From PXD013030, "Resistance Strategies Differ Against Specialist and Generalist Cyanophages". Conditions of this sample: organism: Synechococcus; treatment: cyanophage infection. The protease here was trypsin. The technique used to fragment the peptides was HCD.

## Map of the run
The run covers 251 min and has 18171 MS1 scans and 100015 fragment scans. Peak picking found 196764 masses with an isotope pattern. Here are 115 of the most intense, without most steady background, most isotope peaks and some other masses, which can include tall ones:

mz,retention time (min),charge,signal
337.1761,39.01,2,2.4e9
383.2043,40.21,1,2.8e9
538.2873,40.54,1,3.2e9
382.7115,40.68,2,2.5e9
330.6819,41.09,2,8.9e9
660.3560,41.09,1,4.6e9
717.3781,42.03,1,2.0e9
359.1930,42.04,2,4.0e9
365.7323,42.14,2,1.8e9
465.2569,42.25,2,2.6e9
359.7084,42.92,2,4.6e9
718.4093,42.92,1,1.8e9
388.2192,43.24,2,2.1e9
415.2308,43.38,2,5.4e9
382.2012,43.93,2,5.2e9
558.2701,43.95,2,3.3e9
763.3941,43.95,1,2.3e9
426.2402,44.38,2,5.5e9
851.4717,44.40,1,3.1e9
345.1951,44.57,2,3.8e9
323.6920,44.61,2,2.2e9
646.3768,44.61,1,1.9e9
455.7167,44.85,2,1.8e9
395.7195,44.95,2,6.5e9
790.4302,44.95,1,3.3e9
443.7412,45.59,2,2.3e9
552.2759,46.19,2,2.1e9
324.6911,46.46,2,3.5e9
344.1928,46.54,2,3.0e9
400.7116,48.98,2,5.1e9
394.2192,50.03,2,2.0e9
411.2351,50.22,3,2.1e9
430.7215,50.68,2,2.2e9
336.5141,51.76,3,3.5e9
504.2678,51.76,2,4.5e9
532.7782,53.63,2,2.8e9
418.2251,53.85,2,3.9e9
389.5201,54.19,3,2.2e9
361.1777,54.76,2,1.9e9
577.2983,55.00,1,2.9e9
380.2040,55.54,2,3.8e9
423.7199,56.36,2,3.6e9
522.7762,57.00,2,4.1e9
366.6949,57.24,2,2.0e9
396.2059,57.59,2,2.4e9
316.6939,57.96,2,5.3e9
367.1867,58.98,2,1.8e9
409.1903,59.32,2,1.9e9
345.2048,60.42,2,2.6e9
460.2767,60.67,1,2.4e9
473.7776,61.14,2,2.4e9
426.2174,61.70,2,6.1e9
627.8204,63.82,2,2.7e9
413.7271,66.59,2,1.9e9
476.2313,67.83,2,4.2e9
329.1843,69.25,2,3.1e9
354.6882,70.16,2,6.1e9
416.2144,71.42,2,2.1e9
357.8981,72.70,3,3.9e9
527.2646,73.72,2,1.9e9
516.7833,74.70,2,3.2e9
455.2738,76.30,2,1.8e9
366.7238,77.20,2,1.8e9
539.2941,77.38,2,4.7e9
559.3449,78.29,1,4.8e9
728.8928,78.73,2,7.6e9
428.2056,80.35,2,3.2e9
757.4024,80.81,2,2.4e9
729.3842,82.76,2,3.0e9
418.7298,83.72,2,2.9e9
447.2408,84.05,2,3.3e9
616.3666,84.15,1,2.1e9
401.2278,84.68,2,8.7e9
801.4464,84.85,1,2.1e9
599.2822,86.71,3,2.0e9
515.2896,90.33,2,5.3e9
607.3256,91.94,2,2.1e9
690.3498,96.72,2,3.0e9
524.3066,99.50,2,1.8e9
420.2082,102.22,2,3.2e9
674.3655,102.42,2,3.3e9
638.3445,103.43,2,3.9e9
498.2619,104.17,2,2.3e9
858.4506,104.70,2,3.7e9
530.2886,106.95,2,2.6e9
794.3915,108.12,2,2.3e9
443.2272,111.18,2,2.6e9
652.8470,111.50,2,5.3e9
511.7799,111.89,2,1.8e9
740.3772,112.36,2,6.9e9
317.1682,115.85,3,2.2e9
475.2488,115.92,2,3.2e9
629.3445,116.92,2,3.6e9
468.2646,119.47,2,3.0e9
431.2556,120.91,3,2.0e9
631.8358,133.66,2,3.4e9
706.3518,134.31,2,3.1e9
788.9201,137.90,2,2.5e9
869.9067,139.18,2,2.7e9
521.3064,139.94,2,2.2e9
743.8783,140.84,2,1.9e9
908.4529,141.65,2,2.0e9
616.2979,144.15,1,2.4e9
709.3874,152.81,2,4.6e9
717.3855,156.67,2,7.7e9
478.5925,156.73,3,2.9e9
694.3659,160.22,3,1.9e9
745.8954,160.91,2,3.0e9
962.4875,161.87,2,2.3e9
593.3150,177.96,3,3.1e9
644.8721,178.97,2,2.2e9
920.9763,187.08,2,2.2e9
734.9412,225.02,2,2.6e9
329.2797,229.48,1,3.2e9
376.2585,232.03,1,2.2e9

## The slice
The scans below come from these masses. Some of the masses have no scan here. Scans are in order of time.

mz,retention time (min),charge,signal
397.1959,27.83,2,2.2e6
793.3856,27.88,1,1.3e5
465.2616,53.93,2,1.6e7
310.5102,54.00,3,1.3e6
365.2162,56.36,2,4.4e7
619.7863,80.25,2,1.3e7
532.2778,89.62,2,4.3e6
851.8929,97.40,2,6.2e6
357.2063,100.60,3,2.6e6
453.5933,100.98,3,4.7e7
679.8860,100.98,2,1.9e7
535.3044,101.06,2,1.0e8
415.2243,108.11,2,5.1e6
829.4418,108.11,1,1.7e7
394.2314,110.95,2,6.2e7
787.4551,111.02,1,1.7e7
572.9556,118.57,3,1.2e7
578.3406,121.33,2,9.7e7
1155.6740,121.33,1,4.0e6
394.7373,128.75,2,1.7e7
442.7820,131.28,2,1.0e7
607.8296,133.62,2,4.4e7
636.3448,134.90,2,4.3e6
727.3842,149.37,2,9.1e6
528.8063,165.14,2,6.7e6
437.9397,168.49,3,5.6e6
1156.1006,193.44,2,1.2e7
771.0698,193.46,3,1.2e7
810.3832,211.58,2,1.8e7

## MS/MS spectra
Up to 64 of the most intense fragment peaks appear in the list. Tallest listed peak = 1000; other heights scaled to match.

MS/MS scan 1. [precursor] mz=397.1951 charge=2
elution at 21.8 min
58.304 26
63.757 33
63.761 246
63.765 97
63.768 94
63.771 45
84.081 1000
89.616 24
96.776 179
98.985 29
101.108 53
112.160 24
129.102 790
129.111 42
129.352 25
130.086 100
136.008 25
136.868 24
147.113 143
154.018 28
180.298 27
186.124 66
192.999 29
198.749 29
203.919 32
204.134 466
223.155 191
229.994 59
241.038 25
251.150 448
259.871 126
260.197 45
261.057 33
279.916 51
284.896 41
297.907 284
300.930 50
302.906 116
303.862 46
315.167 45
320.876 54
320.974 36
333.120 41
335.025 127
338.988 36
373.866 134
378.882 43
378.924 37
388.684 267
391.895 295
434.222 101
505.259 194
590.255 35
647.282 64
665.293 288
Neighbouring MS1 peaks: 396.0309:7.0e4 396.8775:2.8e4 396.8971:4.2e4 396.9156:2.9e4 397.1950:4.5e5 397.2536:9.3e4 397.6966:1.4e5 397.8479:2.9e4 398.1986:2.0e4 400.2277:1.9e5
Interpreted peaks:
| m/z | ion |
|---|---|
| 147.113 | y1 |
| 204.134 | y2 |
| 434.222 | y4 |
| 505.259 | y5 |
| 665.293 | y6 |
| 590.255 | b5 |
| 647.282 | b6 |
| 129.102 | y1-H2O |
| 130.086 | y1-NH3 |
| 186.124 | y2-H2O |
| 315.167 | y3-H2O |
| 101.108 | a1 |
| 388.684 | p-NH3^2+ |
| 333.120 | internal C[Carbamidomethyl]AT |
| 84.081 | immonium K-NH3 |
Peptide candidates:
#1 KC[Carbamidomethyl]ATEGK (strong, 90%)

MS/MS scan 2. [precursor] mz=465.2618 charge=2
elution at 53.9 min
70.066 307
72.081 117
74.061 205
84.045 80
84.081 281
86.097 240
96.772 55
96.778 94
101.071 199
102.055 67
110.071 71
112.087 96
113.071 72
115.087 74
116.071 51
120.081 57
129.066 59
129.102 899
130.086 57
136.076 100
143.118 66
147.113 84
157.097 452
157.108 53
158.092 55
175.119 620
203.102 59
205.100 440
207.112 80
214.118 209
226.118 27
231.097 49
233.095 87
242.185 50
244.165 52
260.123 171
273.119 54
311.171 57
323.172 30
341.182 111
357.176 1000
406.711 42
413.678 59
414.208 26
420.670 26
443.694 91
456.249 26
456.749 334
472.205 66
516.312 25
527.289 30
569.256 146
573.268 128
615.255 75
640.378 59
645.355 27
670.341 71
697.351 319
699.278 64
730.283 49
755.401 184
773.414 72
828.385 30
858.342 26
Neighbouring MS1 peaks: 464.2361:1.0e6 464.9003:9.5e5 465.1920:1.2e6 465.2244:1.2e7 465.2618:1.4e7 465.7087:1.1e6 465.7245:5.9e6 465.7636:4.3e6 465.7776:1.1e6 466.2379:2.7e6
Interpreted peaks:
| m/z | ion |
|---|---|
| 175.119 | y1 |
| 516.312 | y4 |
| 645.355 | y5 |
| 773.414 | y6 |
| 414.208 | b3 |
| 527.289 | b4 |
| 640.378 | b5 |
| 755.401 | b6 |
| 157.108 | y1-H2O |
| 158.092 | y1-NH3 |
| 273.119 | y2-NH3 |
| 456.749 | p-NH3^2+ |
| 84.045 | immonium E-H2O |
| 86.097 | immonium L/I |
| 101.071 | immonium Q |
| 102.055 | immonium E |
| 112.087 | immonium R-NH3 |
Peptide candidates:
#1 RQELLDR (very strong, 99%)

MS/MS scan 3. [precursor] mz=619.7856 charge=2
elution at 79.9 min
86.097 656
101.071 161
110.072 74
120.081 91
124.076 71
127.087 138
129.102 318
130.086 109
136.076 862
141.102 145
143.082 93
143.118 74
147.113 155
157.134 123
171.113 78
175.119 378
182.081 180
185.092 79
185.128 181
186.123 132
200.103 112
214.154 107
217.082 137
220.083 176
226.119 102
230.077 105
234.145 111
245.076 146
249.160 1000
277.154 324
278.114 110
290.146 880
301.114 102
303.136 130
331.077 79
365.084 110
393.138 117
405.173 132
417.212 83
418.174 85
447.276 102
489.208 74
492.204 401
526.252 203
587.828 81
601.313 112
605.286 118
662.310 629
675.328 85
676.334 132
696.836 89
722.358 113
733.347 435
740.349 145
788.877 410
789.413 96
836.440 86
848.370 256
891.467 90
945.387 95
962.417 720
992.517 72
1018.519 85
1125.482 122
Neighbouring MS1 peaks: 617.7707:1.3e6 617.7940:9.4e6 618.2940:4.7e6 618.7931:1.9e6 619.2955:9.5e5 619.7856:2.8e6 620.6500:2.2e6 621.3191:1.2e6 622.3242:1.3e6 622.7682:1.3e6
Interpreted peaks:
| m/z | ion |
|---|---|
| 175.119 | y1 |
| 290.146 | y2 |
| 405.173 | y3 |
| 492.204 | y4 |
| 605.286 | y5 |
| 662.310 | y6 |
| 733.347 | y7 |
| 848.370 | y8 |
| 962.417 | y9 |
| 1125.482 | y10 |
| 277.154 | b2 |
| 945.387 | y9-NH3 |
| 249.160 | a2 |
| 143.118 | internal GI-CO |
| 171.113 | internal GI |
| 230.077 | internal ND |
| 278.114 | internal YN |
| 301.114 | internal NDA |
| 393.138 | internal YND |
| 86.097 | immonium L/I |
| 136.076 | immonium Y |
Peptide candidates:
#1 LYNDAGISN[Deamidated]DR (very strong, 99%)

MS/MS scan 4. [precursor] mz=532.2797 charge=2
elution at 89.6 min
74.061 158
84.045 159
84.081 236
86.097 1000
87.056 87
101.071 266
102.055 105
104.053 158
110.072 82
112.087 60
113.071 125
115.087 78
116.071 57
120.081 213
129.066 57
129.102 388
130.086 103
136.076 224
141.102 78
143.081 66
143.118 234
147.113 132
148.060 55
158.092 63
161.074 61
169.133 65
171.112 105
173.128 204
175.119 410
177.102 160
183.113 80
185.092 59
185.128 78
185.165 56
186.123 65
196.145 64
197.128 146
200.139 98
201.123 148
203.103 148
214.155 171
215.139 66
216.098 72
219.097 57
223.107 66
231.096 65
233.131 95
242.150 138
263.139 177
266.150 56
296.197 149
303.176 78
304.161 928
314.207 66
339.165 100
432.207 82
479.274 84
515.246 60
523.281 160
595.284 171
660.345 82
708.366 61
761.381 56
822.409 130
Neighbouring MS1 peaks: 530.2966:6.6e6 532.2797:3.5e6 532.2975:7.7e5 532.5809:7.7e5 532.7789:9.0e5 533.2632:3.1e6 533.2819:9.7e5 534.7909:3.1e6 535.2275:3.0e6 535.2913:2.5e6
Interpreted peaks:
| m/z | ion |
|---|---|
| 175.119 | y1 |
| 303.176 | y2 |
| 595.284 | y4 |
| 708.366 | y5 |
| 822.409 | y6 |
| 242.150 | b2 |
| 761.381 | b6 |
| 158.092 | y1-NH3 |
| 339.165 | b3-NH3 |
| 101.071 | a1 |
| 214.155 | a2 |
| 84.045 | immonium E-H2O |
| 86.097 | immonium L/I |
| 87.056 | immonium N |
| 102.055 | immonium E |
| 112.087 | immonium R-NH3 |
| 136.076 | immonium Y |
Peptide candidates:
#1 QLNIYEQR (very strong, 98%)

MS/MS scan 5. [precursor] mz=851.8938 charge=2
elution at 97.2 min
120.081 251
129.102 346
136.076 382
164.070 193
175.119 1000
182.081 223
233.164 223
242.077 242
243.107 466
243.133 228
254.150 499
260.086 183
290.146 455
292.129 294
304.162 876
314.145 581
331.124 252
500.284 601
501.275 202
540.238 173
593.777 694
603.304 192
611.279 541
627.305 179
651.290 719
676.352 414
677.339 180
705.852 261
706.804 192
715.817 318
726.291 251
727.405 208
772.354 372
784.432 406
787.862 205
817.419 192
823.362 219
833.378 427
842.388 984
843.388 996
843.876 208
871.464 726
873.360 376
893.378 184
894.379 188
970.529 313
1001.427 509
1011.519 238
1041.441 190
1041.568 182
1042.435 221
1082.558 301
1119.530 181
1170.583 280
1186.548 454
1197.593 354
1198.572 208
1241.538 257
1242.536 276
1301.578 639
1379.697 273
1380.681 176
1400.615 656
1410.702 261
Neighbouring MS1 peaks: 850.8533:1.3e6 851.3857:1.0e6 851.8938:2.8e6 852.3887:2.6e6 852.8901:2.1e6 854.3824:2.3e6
Interpreted peaks:
| m/z | ion |
|---|---|
| 175.119 | y1 |
| 290.146 | y2 |
| 540.238 | y4 |
| 611.279 | y5 |
| 873.360 | y7 |
| 1001.427 | y8 |
| 1186.548 | y10 |
| 593.777 | y10^2+ |
| 1301.578 | y11 |
| 651.290 | y11^2+ |
| 715.817 | y12^2+ |
| 772.354 | y13^2+ |
| 706.804 | y12-H2O^2+ |
| 254.150 | b3-H2O |
| 842.388 | p-H2O^2+ |
| 120.081 | immonium F |
| 136.076 | immonium Y |
Peptide candidates:
#1 GTLEN[Deamidated]GKQFDASYDR at M+1 (strong, 90%)

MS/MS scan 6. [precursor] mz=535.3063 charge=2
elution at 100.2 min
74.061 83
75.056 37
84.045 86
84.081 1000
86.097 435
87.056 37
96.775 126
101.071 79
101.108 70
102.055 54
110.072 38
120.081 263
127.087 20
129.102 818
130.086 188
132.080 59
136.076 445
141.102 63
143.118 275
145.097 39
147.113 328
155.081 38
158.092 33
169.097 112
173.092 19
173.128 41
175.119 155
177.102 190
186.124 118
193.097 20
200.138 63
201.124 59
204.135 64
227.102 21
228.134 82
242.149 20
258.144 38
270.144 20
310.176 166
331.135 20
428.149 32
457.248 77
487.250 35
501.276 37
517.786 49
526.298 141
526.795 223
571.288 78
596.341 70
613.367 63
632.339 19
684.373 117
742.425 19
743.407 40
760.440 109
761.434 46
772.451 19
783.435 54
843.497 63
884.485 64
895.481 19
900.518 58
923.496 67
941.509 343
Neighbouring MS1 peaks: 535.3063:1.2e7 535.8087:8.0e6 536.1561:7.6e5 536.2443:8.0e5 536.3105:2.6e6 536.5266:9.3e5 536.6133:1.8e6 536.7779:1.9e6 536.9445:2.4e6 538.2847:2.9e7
Interpreted peaks:
| m/z | ion |
|---|---|
| 147.113 | y1 |
| 310.176 | y2 |
| 457.248 | y3 |
| 571.288 | y4 |
| 684.373 | y5 |
| 783.435 | y6 |
| 884.485 | y7 |
| 941.509 | y8 |
| 186.124 | b2 |
| 613.367 | b6 |
| 760.440 | b7 |
| 923.496 | b8 |
| 129.102 | y1-H2O |
| 130.086 | y1-NH3 |
| 169.097 | b2-NH3 |
| 270.144 | b3-NH3 |
| 596.341 | b6-NH3 |
| 742.425 | b7-H2O |
| 743.407 | b7-NH3 |
| 101.108 | a1 |
| 526.298 | p-H2O^2+ |
| 526.795 | p-NH3^2+ |
| 173.128 | internal TV-CO |
| 200.138 | internal LN-CO |
| 201.124 | internal TV |
| 228.134 | internal LN |
| 258.144 | internal GTV |
| 74.061 | immonium T |
| 84.081 | immonium K-NH3 |
| 86.097 | immonium L/I |
| 87.056 | immonium N |
| 120.081 | immonium F |
| 136.076 | immonium Y |
Peptide candidates:
#1 KGTVLNFYK (very strong, 99%)

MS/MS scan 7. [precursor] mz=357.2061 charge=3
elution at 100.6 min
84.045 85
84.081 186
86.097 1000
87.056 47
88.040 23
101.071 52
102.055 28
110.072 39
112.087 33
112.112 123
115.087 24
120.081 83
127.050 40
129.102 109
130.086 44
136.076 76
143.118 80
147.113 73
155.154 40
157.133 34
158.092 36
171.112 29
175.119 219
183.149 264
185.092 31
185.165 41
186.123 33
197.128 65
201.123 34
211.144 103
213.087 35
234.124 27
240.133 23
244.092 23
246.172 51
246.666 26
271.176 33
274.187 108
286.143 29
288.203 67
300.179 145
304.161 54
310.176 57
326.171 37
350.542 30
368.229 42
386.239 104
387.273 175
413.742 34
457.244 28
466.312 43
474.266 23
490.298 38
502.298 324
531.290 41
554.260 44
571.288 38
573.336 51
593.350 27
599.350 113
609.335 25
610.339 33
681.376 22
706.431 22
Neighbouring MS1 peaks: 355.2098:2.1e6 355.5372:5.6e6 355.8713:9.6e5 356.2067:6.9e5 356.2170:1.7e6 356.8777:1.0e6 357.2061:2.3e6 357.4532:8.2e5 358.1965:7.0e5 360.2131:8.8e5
Same neutral mass as scan 6, in a different charge state and at about the same time. Recurring here: scan 6's b2, y1, y2, y3 and y4.
Interpreted peaks:
| m/z | ion |
|---|---|
| 147.113 | y1 |
| 310.176 | y2 |
| 457.244 | y3 |
| 571.288 | y4 |
| 286.143 | y4^2+ |
| 186.123 | b2 |
| 386.239 | b4 |
| 129.102 | y1-H2O |
| 130.086 | y1-NH3 |
| 554.260 | y4-NH3 |
| 368.229 | b4-H2O |
| 84.081 | immonium K-NH3 |
| 86.097 | immonium L/I |
| 87.056 | immonium N |
| 120.081 | immonium F |
| 136.076 | immonium Y |
Peptide candidates:
#1 KGTVLNFYK (very strong, 99%)

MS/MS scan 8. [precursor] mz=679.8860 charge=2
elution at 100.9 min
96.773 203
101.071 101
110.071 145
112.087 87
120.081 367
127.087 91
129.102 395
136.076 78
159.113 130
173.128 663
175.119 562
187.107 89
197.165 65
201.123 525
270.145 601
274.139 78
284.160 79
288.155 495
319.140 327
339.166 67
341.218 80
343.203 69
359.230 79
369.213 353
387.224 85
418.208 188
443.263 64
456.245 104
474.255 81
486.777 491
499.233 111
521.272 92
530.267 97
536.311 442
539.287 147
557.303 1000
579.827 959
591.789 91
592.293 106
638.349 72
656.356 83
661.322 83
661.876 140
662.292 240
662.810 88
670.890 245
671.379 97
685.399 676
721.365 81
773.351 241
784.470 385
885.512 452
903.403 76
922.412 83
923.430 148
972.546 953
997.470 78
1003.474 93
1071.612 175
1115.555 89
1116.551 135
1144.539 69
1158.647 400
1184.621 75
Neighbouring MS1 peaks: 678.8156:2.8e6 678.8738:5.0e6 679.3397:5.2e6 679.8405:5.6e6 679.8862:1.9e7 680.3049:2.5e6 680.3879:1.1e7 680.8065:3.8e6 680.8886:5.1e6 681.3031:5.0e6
Interpreted peaks:
| m/z | ion |
|---|---|
| 175.119 | y1 |
| 557.303 | y5 |
| 685.399 | y6 |
| 343.203 | y6^2+ |
| 784.470 | y7 |
| 885.512 | y8 |
| 443.263 | y8^2+ |
| 972.546 | y9 |
| 486.777 | y9^2+ |
| 1071.612 | y10 |
| 536.311 | y10^2+ |
| 1158.647 | y11 |
| 579.827 | y11^2+ |
| 201.123 | b2 |
| 288.155 | b3 |
| 387.224 | b4 |
| 474.255 | b5 |
| 270.145 | b3-H2O |
| 369.213 | b4-H2O |
| 456.245 | b5-H2O |
| 656.356 | b7-H2O |
| 173.128 | a2 |
| 359.230 | a4 |
| 159.113 | internal SV-CO |
| 187.107 | internal SV |
| 274.139 | internal SVS |
| 112.087 | immonium R-NH3 |
Peptide candidates:
#1 SLSVSTVKPLGDR (very strong, 99%)

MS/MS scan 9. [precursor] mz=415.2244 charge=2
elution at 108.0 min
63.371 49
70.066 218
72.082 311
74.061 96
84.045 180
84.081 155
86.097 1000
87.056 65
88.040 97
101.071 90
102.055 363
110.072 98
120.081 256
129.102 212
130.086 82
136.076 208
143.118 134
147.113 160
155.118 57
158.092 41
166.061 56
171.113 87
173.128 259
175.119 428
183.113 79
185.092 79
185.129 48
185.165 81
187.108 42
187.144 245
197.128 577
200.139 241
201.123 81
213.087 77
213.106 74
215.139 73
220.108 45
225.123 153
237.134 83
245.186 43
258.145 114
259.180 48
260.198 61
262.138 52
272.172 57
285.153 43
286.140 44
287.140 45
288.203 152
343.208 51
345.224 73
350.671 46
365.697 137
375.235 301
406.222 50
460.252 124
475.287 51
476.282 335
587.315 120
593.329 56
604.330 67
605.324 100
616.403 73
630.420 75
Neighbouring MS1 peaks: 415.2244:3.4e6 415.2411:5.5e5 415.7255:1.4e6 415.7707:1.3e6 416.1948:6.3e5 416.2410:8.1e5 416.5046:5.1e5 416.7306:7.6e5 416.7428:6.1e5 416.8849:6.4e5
Interpreted peaks:
| m/z | ion |
|---|---|
| 175.119 | y1 |
| 288.203 | y2 |
| 375.235 | y3 |
| 476.282 | y4 |
| 605.324 | y5 |
| 225.123 | b2 |
| 158.092 | y1-NH3 |
| 587.315 | y5-H2O |
| 84.045 | a1 |
| 197.128 | a2 |
| 406.222 | p-H2O^2+ |
| 74.061 | immonium T |
| 86.097 | immonium L/I |
| 101.071 | immonium Q |
| 102.055 | immonium E |
Peptide candidates:
#1 [Gln->pyro-Glu]-QLETSIR (very strong, 99%)

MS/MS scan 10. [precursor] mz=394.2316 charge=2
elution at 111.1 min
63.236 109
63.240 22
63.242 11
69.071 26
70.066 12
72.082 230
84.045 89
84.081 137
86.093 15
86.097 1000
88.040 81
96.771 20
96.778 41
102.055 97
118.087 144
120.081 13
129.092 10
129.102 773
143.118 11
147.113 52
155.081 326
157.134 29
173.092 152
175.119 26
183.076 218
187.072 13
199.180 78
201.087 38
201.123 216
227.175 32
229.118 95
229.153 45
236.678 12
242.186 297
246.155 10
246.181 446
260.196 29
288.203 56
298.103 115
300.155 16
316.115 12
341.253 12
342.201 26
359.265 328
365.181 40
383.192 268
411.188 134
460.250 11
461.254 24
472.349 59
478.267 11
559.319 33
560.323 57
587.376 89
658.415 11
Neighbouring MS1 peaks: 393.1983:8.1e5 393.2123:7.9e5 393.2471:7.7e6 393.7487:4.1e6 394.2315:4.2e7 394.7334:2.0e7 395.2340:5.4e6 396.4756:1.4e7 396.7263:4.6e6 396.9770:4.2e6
Interpreted peaks:
| m/z | ion |
|---|---|
| 118.087 | y1 |
| 246.181 | y2 |
| 359.265 | y3 |
| 472.349 | y4 |
| 236.678 | y4^2+ |
| 587.376 | y5 |
| 658.415 | y6 |
| 201.087 | b2 |
| 316.115 | b3 |
| 229.153 | y2-NH3 |
| 341.253 | y3-H2O |
| 183.076 | b2-H2O |
| 298.103 | b3-H2O |
| 411.188 | b4-H2O |
| 102.055 | a1 |
| 173.092 | a2 |
| 187.072 | internal AD |
| 199.180 | internal IL-CO |
| 201.123 | internal DI-CO |
| 227.175 | internal IL |
| 229.118 | internal DI |
| 242.186 | internal LK |
| 300.155 | internal ADI |
| 342.201 | internal DIL |
| 72.082 | immonium V |
| 84.045 | immonium E-H2O |
| 84.081 | immonium K-NH3 |
| 86.097 | immonium L/I |
| 88.040 | immonium D |
Peptide candidates:
#1 EADILKV (very strong, 99%)

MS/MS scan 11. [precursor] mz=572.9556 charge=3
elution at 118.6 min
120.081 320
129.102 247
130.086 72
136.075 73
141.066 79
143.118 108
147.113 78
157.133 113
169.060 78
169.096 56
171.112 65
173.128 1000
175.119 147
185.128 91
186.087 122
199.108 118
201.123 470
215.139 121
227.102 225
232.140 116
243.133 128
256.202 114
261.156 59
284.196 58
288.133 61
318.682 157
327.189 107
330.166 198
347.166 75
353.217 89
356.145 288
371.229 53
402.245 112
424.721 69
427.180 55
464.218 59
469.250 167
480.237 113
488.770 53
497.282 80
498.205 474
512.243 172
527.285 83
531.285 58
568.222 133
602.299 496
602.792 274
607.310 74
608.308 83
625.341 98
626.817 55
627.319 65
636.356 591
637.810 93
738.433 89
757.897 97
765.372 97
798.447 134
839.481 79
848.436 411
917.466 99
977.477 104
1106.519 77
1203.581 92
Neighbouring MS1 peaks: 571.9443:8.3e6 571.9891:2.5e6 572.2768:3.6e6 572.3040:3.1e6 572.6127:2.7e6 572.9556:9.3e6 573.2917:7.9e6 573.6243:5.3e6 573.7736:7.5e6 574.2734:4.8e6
Interpreted peaks:
| m/z | ion |
|---|---|
| 175.119 | y1 |
| 402.245 | y3 |
| 636.356 | y5 |
| 318.682 | y5^2+ |
| 848.436 | y7 |
| 424.721 | y7^2+ |
| 977.477 | y8 |
| 1106.519 | y9 |
| 1203.581 | y10 |
| 637.810 | y11^2+ |
| 201.123 | b2 |
| 330.166 | b3 |
| 480.237 | y8-H2O^2+ |
| 173.128 | a2 |
| 157.133 | internal LA-CO |
| 169.096 | internal AP |
| 185.128 | internal LA |
| 199.108 | internal PE-CO |
| 215.139 | internal IE-CO |
| 227.102 | internal PE |
| 243.133 | internal IE |
| 356.145 | internal PEE |
| 427.180 | internal APEE |
| 568.222 | internal PEEPD |
Peptide candidates:
#1 SIELAPEEPDPHLNR (very strong, 99%)

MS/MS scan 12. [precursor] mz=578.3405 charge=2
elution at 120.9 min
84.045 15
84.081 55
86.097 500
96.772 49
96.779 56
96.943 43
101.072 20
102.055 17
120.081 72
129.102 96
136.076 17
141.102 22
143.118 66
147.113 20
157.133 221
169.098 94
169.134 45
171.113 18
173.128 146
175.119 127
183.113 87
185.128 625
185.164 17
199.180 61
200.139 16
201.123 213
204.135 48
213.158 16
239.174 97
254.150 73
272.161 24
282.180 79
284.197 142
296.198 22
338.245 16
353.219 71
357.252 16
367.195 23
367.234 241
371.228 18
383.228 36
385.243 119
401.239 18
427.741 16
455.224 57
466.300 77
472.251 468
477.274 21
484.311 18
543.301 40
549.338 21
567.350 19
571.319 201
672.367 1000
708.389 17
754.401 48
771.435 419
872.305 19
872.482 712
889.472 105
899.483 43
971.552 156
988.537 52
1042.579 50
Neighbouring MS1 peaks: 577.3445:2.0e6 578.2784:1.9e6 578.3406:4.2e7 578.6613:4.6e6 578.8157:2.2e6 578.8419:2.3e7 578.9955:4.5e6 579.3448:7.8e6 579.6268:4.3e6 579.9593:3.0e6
Interpreted peaks:
| m/z | ion |
|---|---|
| 175.119 | y1 |
| 472.251 | y4 |
| 571.319 | y5 |
| 672.367 | y6 |
| 771.435 | y7 |
| 872.482 | y8 |
| 971.552 | y9 |
| 1042.579 | y10 |
| 185.128 | b2 |
| 284.197 | b3 |
| 385.243 | b4 |
| 484.311 | b5 |
| 455.224 | y4-NH3 |
| 427.741 | y8-H2O^2+ |
| 477.274 | y9-H2O^2+ |
| 367.234 | b4-H2O |
| 466.300 | b5-H2O |
| 567.350 | b6-H2O |
| 157.133 | a2 |
| 357.252 | a4 |
| 141.102 | internal PA-CO |
| 143.118 | internal AV-CO |
| 169.098 | internal PA |
| 171.113 | internal AV |
| 173.128 | internal VT-CO |
| 183.113 | internal VT-H2O |
| 201.123 | internal VT |
| 254.150 | internal AVT-H2O |
| 272.161 | internal AVT |
| 371.228 | internal AVTV |
| 401.239 | internal VTVT |
| 84.045 | immonium E-H2O |
| 86.097 | immonium L/I |
| 102.055 | immonium E |
Peptide candidates:
#1 LAVTVTVPAER (very strong, 99%)

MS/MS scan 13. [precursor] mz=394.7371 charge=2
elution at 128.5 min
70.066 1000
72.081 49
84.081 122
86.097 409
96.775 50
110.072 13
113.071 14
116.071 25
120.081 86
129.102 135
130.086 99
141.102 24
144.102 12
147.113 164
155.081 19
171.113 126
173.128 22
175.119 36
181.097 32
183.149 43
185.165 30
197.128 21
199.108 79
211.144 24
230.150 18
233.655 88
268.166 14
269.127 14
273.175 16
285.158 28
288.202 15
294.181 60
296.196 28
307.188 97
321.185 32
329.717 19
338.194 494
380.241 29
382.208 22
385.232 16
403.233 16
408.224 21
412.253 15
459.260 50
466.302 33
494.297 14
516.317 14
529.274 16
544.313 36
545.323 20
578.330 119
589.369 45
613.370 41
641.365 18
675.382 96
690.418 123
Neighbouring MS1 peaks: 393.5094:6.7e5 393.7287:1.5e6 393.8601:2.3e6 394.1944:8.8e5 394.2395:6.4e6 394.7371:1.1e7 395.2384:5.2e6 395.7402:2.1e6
Interpreted peaks:
| m/z | ion |
|---|---|
| 147.113 | y1 |
| 294.181 | y2 |
| 408.224 | y3 |
| 578.330 | y5 |
| 675.382 | y6 |
| 338.194 | y6^2+ |
| 211.144 | b2 |
| 268.166 | b3 |
| 129.102 | y1-H2O |
| 130.086 | y1-NH3 |
| 183.149 | a2 |
| 155.081 | internal PG |
| 171.113 | internal GL |
| 285.158 | internal GLN |
| 382.208 | internal PGLN |
| 529.274 | internal PGLNF |
| 70.066 | immonium P |
| 84.081 | immonium K-NH3 |
| 86.097 | immonium L/I |
| 120.081 | immonium F |
Peptide candidates:
#1 LPGLNFK (very strong, 99%)

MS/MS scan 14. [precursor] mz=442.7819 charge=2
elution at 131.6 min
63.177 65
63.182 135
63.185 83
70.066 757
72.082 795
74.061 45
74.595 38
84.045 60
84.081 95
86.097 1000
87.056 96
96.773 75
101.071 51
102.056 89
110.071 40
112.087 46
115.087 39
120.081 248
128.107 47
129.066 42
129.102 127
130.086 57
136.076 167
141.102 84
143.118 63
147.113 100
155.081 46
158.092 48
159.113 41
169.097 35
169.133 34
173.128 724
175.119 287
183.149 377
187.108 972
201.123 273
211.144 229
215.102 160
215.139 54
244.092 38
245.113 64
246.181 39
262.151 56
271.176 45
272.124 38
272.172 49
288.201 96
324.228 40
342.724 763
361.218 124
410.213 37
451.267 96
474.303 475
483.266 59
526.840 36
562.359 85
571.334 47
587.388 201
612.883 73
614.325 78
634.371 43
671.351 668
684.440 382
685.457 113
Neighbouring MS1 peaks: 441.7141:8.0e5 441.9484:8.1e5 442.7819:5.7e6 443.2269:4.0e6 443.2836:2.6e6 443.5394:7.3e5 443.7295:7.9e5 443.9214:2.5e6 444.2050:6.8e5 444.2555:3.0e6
Interpreted peaks: nothing assigned
Peptide candidates: no confident match

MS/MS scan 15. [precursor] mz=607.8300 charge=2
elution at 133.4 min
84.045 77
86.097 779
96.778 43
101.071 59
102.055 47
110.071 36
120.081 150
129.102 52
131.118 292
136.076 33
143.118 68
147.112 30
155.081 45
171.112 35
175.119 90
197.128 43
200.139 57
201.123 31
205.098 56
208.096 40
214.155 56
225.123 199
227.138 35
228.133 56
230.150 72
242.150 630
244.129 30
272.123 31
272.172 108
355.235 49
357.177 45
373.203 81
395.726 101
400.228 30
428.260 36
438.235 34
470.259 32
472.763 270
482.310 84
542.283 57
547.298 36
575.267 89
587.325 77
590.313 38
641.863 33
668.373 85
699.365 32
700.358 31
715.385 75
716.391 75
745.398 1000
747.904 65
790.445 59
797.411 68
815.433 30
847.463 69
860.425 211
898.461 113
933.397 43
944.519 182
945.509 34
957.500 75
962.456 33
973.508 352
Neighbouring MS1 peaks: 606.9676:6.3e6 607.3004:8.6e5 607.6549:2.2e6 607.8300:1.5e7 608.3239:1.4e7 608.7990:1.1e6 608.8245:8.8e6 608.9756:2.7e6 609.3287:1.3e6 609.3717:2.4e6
Interpreted peaks:
| m/z | ion |
|---|---|
| 175.119 | y1 |
| 272.172 | y2 |
| 400.228 | y3 |
| 547.298 | y4 |
| 745.398 | y6 |
| 373.203 | y6^2+ |
| 860.425 | y7 |
| 973.508 | y8 |
| 242.150 | b2 |
| 355.235 | b3 |
| 470.259 | b4 |
| 815.433 | b7 |
| 542.283 | y9-H2O^2+ |
| 225.123 | b2-NH3 |
| 797.411 | b7-H2O |
| 214.155 | a2 |
| 357.177 | internal QLD |
| 84.045 | immonium Q-NH3 |
| 86.097 | immonium L/I |
| 101.071 | immonium Q |
| 120.081 | immonium F |
Peptide candidates:
#1 LQLDPTFQPR (very strong, 99%)

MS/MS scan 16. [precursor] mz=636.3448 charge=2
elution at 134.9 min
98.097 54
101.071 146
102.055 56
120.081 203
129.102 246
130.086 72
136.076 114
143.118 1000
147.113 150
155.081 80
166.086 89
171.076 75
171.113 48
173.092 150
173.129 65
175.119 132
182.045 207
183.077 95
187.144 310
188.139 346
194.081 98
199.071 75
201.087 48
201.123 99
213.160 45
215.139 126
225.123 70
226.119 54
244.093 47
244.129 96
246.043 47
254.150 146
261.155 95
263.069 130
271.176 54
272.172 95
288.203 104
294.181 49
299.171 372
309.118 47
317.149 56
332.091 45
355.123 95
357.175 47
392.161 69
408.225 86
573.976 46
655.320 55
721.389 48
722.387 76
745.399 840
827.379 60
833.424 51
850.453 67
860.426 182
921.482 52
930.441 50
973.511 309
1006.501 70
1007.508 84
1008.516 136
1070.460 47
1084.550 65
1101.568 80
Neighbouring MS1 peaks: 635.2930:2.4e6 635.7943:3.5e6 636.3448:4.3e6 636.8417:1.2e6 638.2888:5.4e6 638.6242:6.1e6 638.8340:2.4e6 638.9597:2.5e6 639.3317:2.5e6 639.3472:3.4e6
Relative to scan 15, the neutral mass is about 57.03 Da heavier. The peaks in common include that scan's y1, y2, y6, y7 and y8. Moved by the same mass: that scan's b2 to 299.171.
Interpreted peaks:
| m/z | ion |
|---|---|
| 175.119 | y1 |
| 272.172 | y2 |
| 745.399 | y6 |
| 860.426 | y7 |
| 973.511 | y8 |
| 1101.568 | y9 |
| 171.113 | b1 |
| 299.171 | b2 |
| 1084.550 | y9-NH3 |
| 143.118 | a1 |
| 271.176 | a2 |
| 226.119 | internal QP |
| 357.175 | internal QLD |
| 101.071 | immonium Q |
| 120.081 | immonium F |
Peptide candidates:
#1 [Carbamidomethyl]-LQLDPTFQPR (strong, 85%)

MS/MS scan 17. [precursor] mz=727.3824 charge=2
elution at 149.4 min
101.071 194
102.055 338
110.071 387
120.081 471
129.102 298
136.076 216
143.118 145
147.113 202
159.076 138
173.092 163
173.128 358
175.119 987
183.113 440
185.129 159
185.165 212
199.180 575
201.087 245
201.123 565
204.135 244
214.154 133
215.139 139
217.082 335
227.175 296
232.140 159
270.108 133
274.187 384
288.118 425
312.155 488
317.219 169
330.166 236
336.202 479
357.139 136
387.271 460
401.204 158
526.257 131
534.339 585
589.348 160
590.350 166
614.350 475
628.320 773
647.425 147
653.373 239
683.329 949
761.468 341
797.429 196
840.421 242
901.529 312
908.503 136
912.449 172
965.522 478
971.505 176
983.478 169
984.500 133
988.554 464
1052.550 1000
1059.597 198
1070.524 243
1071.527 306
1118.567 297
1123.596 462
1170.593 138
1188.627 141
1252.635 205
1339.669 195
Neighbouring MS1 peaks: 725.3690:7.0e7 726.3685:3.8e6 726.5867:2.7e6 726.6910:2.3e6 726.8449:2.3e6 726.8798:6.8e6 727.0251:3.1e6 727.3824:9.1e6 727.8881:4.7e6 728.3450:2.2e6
Interpreted peaks:
| m/z | ion |
|---|---|
| 175.119 | y1 |
| 274.187 | y2 |
| 387.271 | y3 |
| 534.339 | y4 |
| 647.425 | y5 |
| 761.468 | y6 |
| 908.503 | y7 |
| 965.522 | y8 |
| 1052.550 | y9 |
| 1123.596 | y10 |
| 1252.635 | y11 |
| 1339.669 | y12 |
| 201.123 | b2 |
| 330.166 | b3 |
| 401.204 | b4 |
| 901.529 | y8-CH4SO |
| 988.554 | y9-CH4SO |
| 1059.597 | y10-CH4SO |
| 183.113 | b2-H2O |
| 312.155 | b3-H2O |
| 173.128 | a2 |
| 159.076 | internal AS |
| 173.092 | internal EA-CO |
| 201.087 | internal EA |
| 217.082 | internal SE |
| 270.108 | internal SEA-H2O |
| 288.118 | internal SEA |
| 102.055 | immonium E |
| 120.081 | immonium F |
Peptide candidates:
#1 ISEASGM[Oxidation]NLFLVR at M+1 (strong, 90%)
Looks chimeric with: VVHFEIDPAEIGK [z=2] - y1 147.113, y2 204.135, y3 317.219, b3 336.202, y6 614.350, b7 840.421, y9 971.505, y10 1118.567

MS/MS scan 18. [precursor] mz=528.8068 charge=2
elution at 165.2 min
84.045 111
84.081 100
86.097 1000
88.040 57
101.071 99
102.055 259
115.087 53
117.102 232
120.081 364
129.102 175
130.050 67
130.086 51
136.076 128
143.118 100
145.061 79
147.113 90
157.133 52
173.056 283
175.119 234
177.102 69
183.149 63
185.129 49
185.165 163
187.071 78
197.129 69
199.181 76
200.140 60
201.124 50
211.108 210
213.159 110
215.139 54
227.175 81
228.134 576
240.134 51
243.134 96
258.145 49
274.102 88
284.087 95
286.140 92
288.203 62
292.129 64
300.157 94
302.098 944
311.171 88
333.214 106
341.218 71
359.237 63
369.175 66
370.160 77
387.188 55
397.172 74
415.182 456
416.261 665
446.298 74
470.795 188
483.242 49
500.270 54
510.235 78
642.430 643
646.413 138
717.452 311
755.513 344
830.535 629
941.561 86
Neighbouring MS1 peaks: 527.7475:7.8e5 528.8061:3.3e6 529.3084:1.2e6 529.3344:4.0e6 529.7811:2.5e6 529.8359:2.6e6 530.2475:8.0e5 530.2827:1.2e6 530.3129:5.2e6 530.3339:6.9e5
Interpreted peaks:
| m/z | ion |
|---|---|
| 175.119 | y1 |
| 288.203 | y2 |
| 359.237 | y3 |
| 416.261 | y4 |
| 642.430 | y6 |
| 755.513 | y7 |
| 173.056 | b2 |
| 302.098 | b3 |
| 415.182 | b4 |
| 284.087 | b3-H2O |
| 397.172 | b4-H2O |
| 88.040 | a1 |
| 145.061 | a2 |
| 274.102 | a3 |
| 387.188 | a4 |
| 157.133 | internal AL-CO |
| 185.129 | internal AL |
| 187.071 | internal GE |
| 199.181 | internal LI-CO |
| 215.139 | internal EL-CO |
| 227.175 | internal LI |
| 243.134 | internal EL |
| 300.157 | internal GEL |
| 84.045 | immonium E-H2O |
| 86.097 | immonium L/I |
| 102.055 | immonium E |
Peptide candidates:
#1 DGELILGALR (very strong, 99%)
Looks chimeric with: VQLASLLSVK [z=2] - y1 147.113, b2 228.134, y3 333.214, b3 341.218, y4 446.298, y6 646.413, y7 717.452, y8 830.535

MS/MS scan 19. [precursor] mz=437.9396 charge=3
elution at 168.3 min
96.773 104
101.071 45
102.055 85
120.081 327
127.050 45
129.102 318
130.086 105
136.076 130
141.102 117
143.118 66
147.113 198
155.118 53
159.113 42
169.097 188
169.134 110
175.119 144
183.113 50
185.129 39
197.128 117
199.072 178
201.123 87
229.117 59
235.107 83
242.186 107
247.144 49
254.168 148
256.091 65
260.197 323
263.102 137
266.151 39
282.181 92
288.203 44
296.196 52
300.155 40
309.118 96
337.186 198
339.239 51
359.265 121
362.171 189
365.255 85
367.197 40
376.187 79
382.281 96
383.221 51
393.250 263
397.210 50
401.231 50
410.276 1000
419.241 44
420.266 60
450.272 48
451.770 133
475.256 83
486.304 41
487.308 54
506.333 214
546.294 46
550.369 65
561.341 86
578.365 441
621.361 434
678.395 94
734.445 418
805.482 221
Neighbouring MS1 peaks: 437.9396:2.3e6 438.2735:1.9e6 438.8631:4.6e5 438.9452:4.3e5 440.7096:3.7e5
Interpreted peaks:
| m/z | ion |
|---|---|
| 147.113 | y1 |
| 260.197 | y2 |
| 359.265 | y3 |
| 506.333 | y4 |
| 621.361 | y5 |
| 734.445 | y6 |
| 805.482 | y7 |
| 451.770 | y8^2+ |
| 242.186 | b2 |
| 339.239 | b3 |
| 410.276 | b4 |
| 254.168 | b5^2+ |
| 578.365 | b6 |
| 129.102 | y1-H2O |
| 130.086 | y1-NH3 |
| 393.250 | b4-NH3 |
| 197.128 | b4-NH3^2+ |
| 561.341 | b6-NH3 |
| 382.281 | a4 |
| 550.369 | a6 |
| 141.102 | internal PA-CO |
| 169.097 | internal PA |
| 185.129 | internal AL |
| 201.123 | internal LD-CO |
| 229.117 | internal LD |
| 235.107 | internal DF-CO |
| 247.144 | internal FV |
| 263.102 | internal DF |
| 266.151 | internal PAP |
| 282.181 | internal LPA |
| 300.155 | internal ALD |
| 337.186 | internal PAPA |
| 362.171 | internal DFV |
| 376.187 | internal LDF |
| 397.210 | internal PALD |
| 450.272 | internal PAPAL |
| 475.256 | internal LDFV |
| 120.081 | immonium F |
Peptide candidates:
#1 KLPAPALDFVLK (very strong, 99%)

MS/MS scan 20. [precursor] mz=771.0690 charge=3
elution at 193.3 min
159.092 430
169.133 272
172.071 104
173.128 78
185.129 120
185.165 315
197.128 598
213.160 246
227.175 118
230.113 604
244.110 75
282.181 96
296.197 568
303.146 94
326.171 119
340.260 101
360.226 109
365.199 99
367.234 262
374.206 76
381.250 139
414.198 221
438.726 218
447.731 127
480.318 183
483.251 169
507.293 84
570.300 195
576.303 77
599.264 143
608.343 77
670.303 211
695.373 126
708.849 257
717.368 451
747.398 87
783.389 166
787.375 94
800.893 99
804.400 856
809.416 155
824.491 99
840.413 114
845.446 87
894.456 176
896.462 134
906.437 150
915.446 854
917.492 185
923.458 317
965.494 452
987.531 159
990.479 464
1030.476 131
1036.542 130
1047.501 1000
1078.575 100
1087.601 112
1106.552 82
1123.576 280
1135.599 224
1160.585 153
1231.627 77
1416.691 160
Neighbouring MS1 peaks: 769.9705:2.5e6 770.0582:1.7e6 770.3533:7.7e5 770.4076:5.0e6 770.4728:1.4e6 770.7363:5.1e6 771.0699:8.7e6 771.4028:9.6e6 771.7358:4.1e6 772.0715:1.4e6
Interpreted peaks:
| m/z | ion |
|---|---|
| 507.293 | y4 |
| 608.343 | y5 |
| 695.373 | y6 |
| 809.416 | y7 |
| 923.458 | y8 |
| 1036.542 | y9 |
| 1123.576 | y10 |
| 213.160 | b2 |
| 360.226 | b3 |
| 576.303 | b5 |
| 906.437 | y8-NH3 |
| 1106.552 | y10-NH3 |
| 185.165 | a2 |
Peptide candidates:
#1 LVFSEPLDTSVSLNNSTFNVK (very strong, 99%)

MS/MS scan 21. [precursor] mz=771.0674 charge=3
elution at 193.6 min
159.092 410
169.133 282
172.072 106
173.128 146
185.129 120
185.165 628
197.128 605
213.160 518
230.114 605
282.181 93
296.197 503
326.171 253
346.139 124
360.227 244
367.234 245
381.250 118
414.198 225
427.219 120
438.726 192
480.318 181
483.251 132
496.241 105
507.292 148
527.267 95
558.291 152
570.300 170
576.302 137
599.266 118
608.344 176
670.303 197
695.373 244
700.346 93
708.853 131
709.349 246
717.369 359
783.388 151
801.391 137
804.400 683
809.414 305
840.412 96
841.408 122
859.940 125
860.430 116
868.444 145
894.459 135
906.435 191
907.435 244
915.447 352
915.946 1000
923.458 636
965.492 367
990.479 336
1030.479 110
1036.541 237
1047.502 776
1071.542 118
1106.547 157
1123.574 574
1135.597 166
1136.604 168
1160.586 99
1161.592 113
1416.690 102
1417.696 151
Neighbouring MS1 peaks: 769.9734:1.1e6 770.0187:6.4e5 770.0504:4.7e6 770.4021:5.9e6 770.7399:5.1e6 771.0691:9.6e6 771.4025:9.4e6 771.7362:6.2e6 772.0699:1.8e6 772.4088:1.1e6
The same precursor as scan 20 and at about the same time. The peaks in common include scan 20's b5, y4, y5, y6, y7, y8, y9 and y10.
Interpreted peaks:
| m/z | ion |
|---|---|
| 507.292 | y4 |
| 608.344 | y5 |
| 695.373 | y6 |
| 809.414 | y7 |
| 923.458 | y8 |
| 1036.541 | y9 |
| 1123.574 | y10 |
| 868.444 | y16^2+ |
| 700.346 | y19^3+ |
| 213.160 | b2 |
| 360.227 | b3 |
| 576.302 | b5 |
| 906.435 | y8-NH3 |
| 1106.547 | y10-NH3 |
| 859.940 | y16-NH3^2+ |
| 558.291 | b5-H2O |
| 1071.542 | b10-H2O |
| 185.165 | a2 |
| 326.171 | internal PLD |
| 427.219 | internal SEPL |
Peptide candidates:
#1 LVFSEPLDTSVSLNNSTFNVK (very strong, 99%)

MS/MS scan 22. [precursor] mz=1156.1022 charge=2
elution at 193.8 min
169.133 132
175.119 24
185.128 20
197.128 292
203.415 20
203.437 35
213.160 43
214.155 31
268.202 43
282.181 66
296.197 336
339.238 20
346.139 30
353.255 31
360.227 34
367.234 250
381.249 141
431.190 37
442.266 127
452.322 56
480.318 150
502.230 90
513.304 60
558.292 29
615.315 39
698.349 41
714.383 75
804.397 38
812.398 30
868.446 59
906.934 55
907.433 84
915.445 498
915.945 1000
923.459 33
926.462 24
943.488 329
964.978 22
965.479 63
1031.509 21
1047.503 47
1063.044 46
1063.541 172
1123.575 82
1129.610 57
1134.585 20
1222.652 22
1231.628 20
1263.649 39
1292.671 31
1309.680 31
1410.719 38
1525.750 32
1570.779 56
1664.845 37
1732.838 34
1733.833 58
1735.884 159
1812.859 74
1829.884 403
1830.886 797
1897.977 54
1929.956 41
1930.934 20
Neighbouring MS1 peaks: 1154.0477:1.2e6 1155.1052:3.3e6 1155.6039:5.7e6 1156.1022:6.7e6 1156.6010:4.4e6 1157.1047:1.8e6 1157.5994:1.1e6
The same neutral mass as scan 20, in a different charge state. Shared peaks include that scan's b2, b3, y8 and y10.
Interpreted peaks:
| m/z | ion |
|---|---|
| 923.459 | y8 |
| 1123.575 | y10 |
| 1222.652 | y11 |
| 1309.680 | y12 |
| 1410.719 | y13 |
| 1525.750 | y14 |
| 1735.884 | y16 |
| 868.446 | y16^2+ |
| 213.160 | b2 |
| 360.227 | b3 |
| 558.292 | b5-H2O |
Peptide candidates:
#1 LVFSEPLDTSVSLNNSTFNVK (strong, 90%)

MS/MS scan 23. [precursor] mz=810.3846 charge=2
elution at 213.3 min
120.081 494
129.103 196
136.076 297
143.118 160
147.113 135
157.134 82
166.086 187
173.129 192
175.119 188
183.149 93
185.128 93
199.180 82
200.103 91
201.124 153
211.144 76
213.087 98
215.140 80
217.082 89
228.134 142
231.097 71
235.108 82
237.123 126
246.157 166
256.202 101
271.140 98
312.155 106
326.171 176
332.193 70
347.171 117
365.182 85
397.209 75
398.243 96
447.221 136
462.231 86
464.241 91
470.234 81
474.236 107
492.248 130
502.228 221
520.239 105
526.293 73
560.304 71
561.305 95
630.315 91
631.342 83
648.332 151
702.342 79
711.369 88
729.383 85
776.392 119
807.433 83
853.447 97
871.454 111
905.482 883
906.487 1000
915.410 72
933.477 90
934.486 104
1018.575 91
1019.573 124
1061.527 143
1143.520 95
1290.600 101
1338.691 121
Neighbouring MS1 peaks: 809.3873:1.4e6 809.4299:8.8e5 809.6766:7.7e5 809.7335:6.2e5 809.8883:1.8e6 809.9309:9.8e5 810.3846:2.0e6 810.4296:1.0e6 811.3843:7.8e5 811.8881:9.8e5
Interpreted peaks:
| m/z | ion |
|---|---|
| 147.113 | y1 |
| 464.241 | y4 |
| 915.410 | y8 |
| 1143.520 | y10 |
| 1290.600 | y11 |
| 702.342 | y12^2+ |
| 217.082 | b2 |
| 129.103 | y1-H2O |
| 447.221 | y4-NH3 |
| 312.155 | b3-H2O |
| 120.081 | immonium F |
| 136.076 | immonium Y |
Peptide candidates:
#1 DTLFDLLDSNPGYK, carrying a sodium ion in place of a proton (+21.982 Da) at an undetermined site (weak, 40%)

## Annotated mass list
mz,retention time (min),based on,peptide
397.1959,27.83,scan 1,KC[Carbamidomethyl]ATEGK
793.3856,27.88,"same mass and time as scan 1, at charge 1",KC[Carbamidomethyl]ATEGK
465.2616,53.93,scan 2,RQELLDR
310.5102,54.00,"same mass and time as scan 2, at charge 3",RQELLDR
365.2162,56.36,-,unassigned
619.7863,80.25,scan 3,LYNDAGISN[Deamidated]DR
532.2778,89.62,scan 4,QLNIYEQR
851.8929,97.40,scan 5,GTLEN[Deamidated]GKQFDASYDR at M+1
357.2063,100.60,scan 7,KGTVLNFYK
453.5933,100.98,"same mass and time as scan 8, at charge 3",SLSVSTVKPLGDR
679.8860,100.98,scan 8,SLSVSTVKPLGDR
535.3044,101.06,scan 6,KGTVLNFYK
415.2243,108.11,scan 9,[Gln->pyro-Glu]-QLETSIR
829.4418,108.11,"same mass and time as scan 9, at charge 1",[Gln->pyro-Glu]-QLETSIR
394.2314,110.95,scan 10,EADILKV
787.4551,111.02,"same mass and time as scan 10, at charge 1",EADILKV
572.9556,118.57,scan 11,SIELAPEEPDPHLNR
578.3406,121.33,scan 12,LAVTVTVPAER
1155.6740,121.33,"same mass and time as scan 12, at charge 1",LAVTVTVPAER
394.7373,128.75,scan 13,LPGLNFK
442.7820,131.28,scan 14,unassigned
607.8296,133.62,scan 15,LQLDPTFQPR
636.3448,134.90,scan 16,[Carbamidomethyl]-LQLDPTFQPR
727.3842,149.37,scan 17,ISEASGM[Oxidation]NLFLVR at M+1
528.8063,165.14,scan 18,DGELILGALR
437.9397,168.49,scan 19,KLPAPALDFVLK
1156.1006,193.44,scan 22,LVFSEPLDTSVSLNNSTFNVK
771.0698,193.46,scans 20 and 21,LVFSEPLDTSVSLNNSTFNVK
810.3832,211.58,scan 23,"DTLFDLLDSNPGYK and a sodium ion in place of a proton (+21.982 Da), position not fixed by the fragments (only a guess)"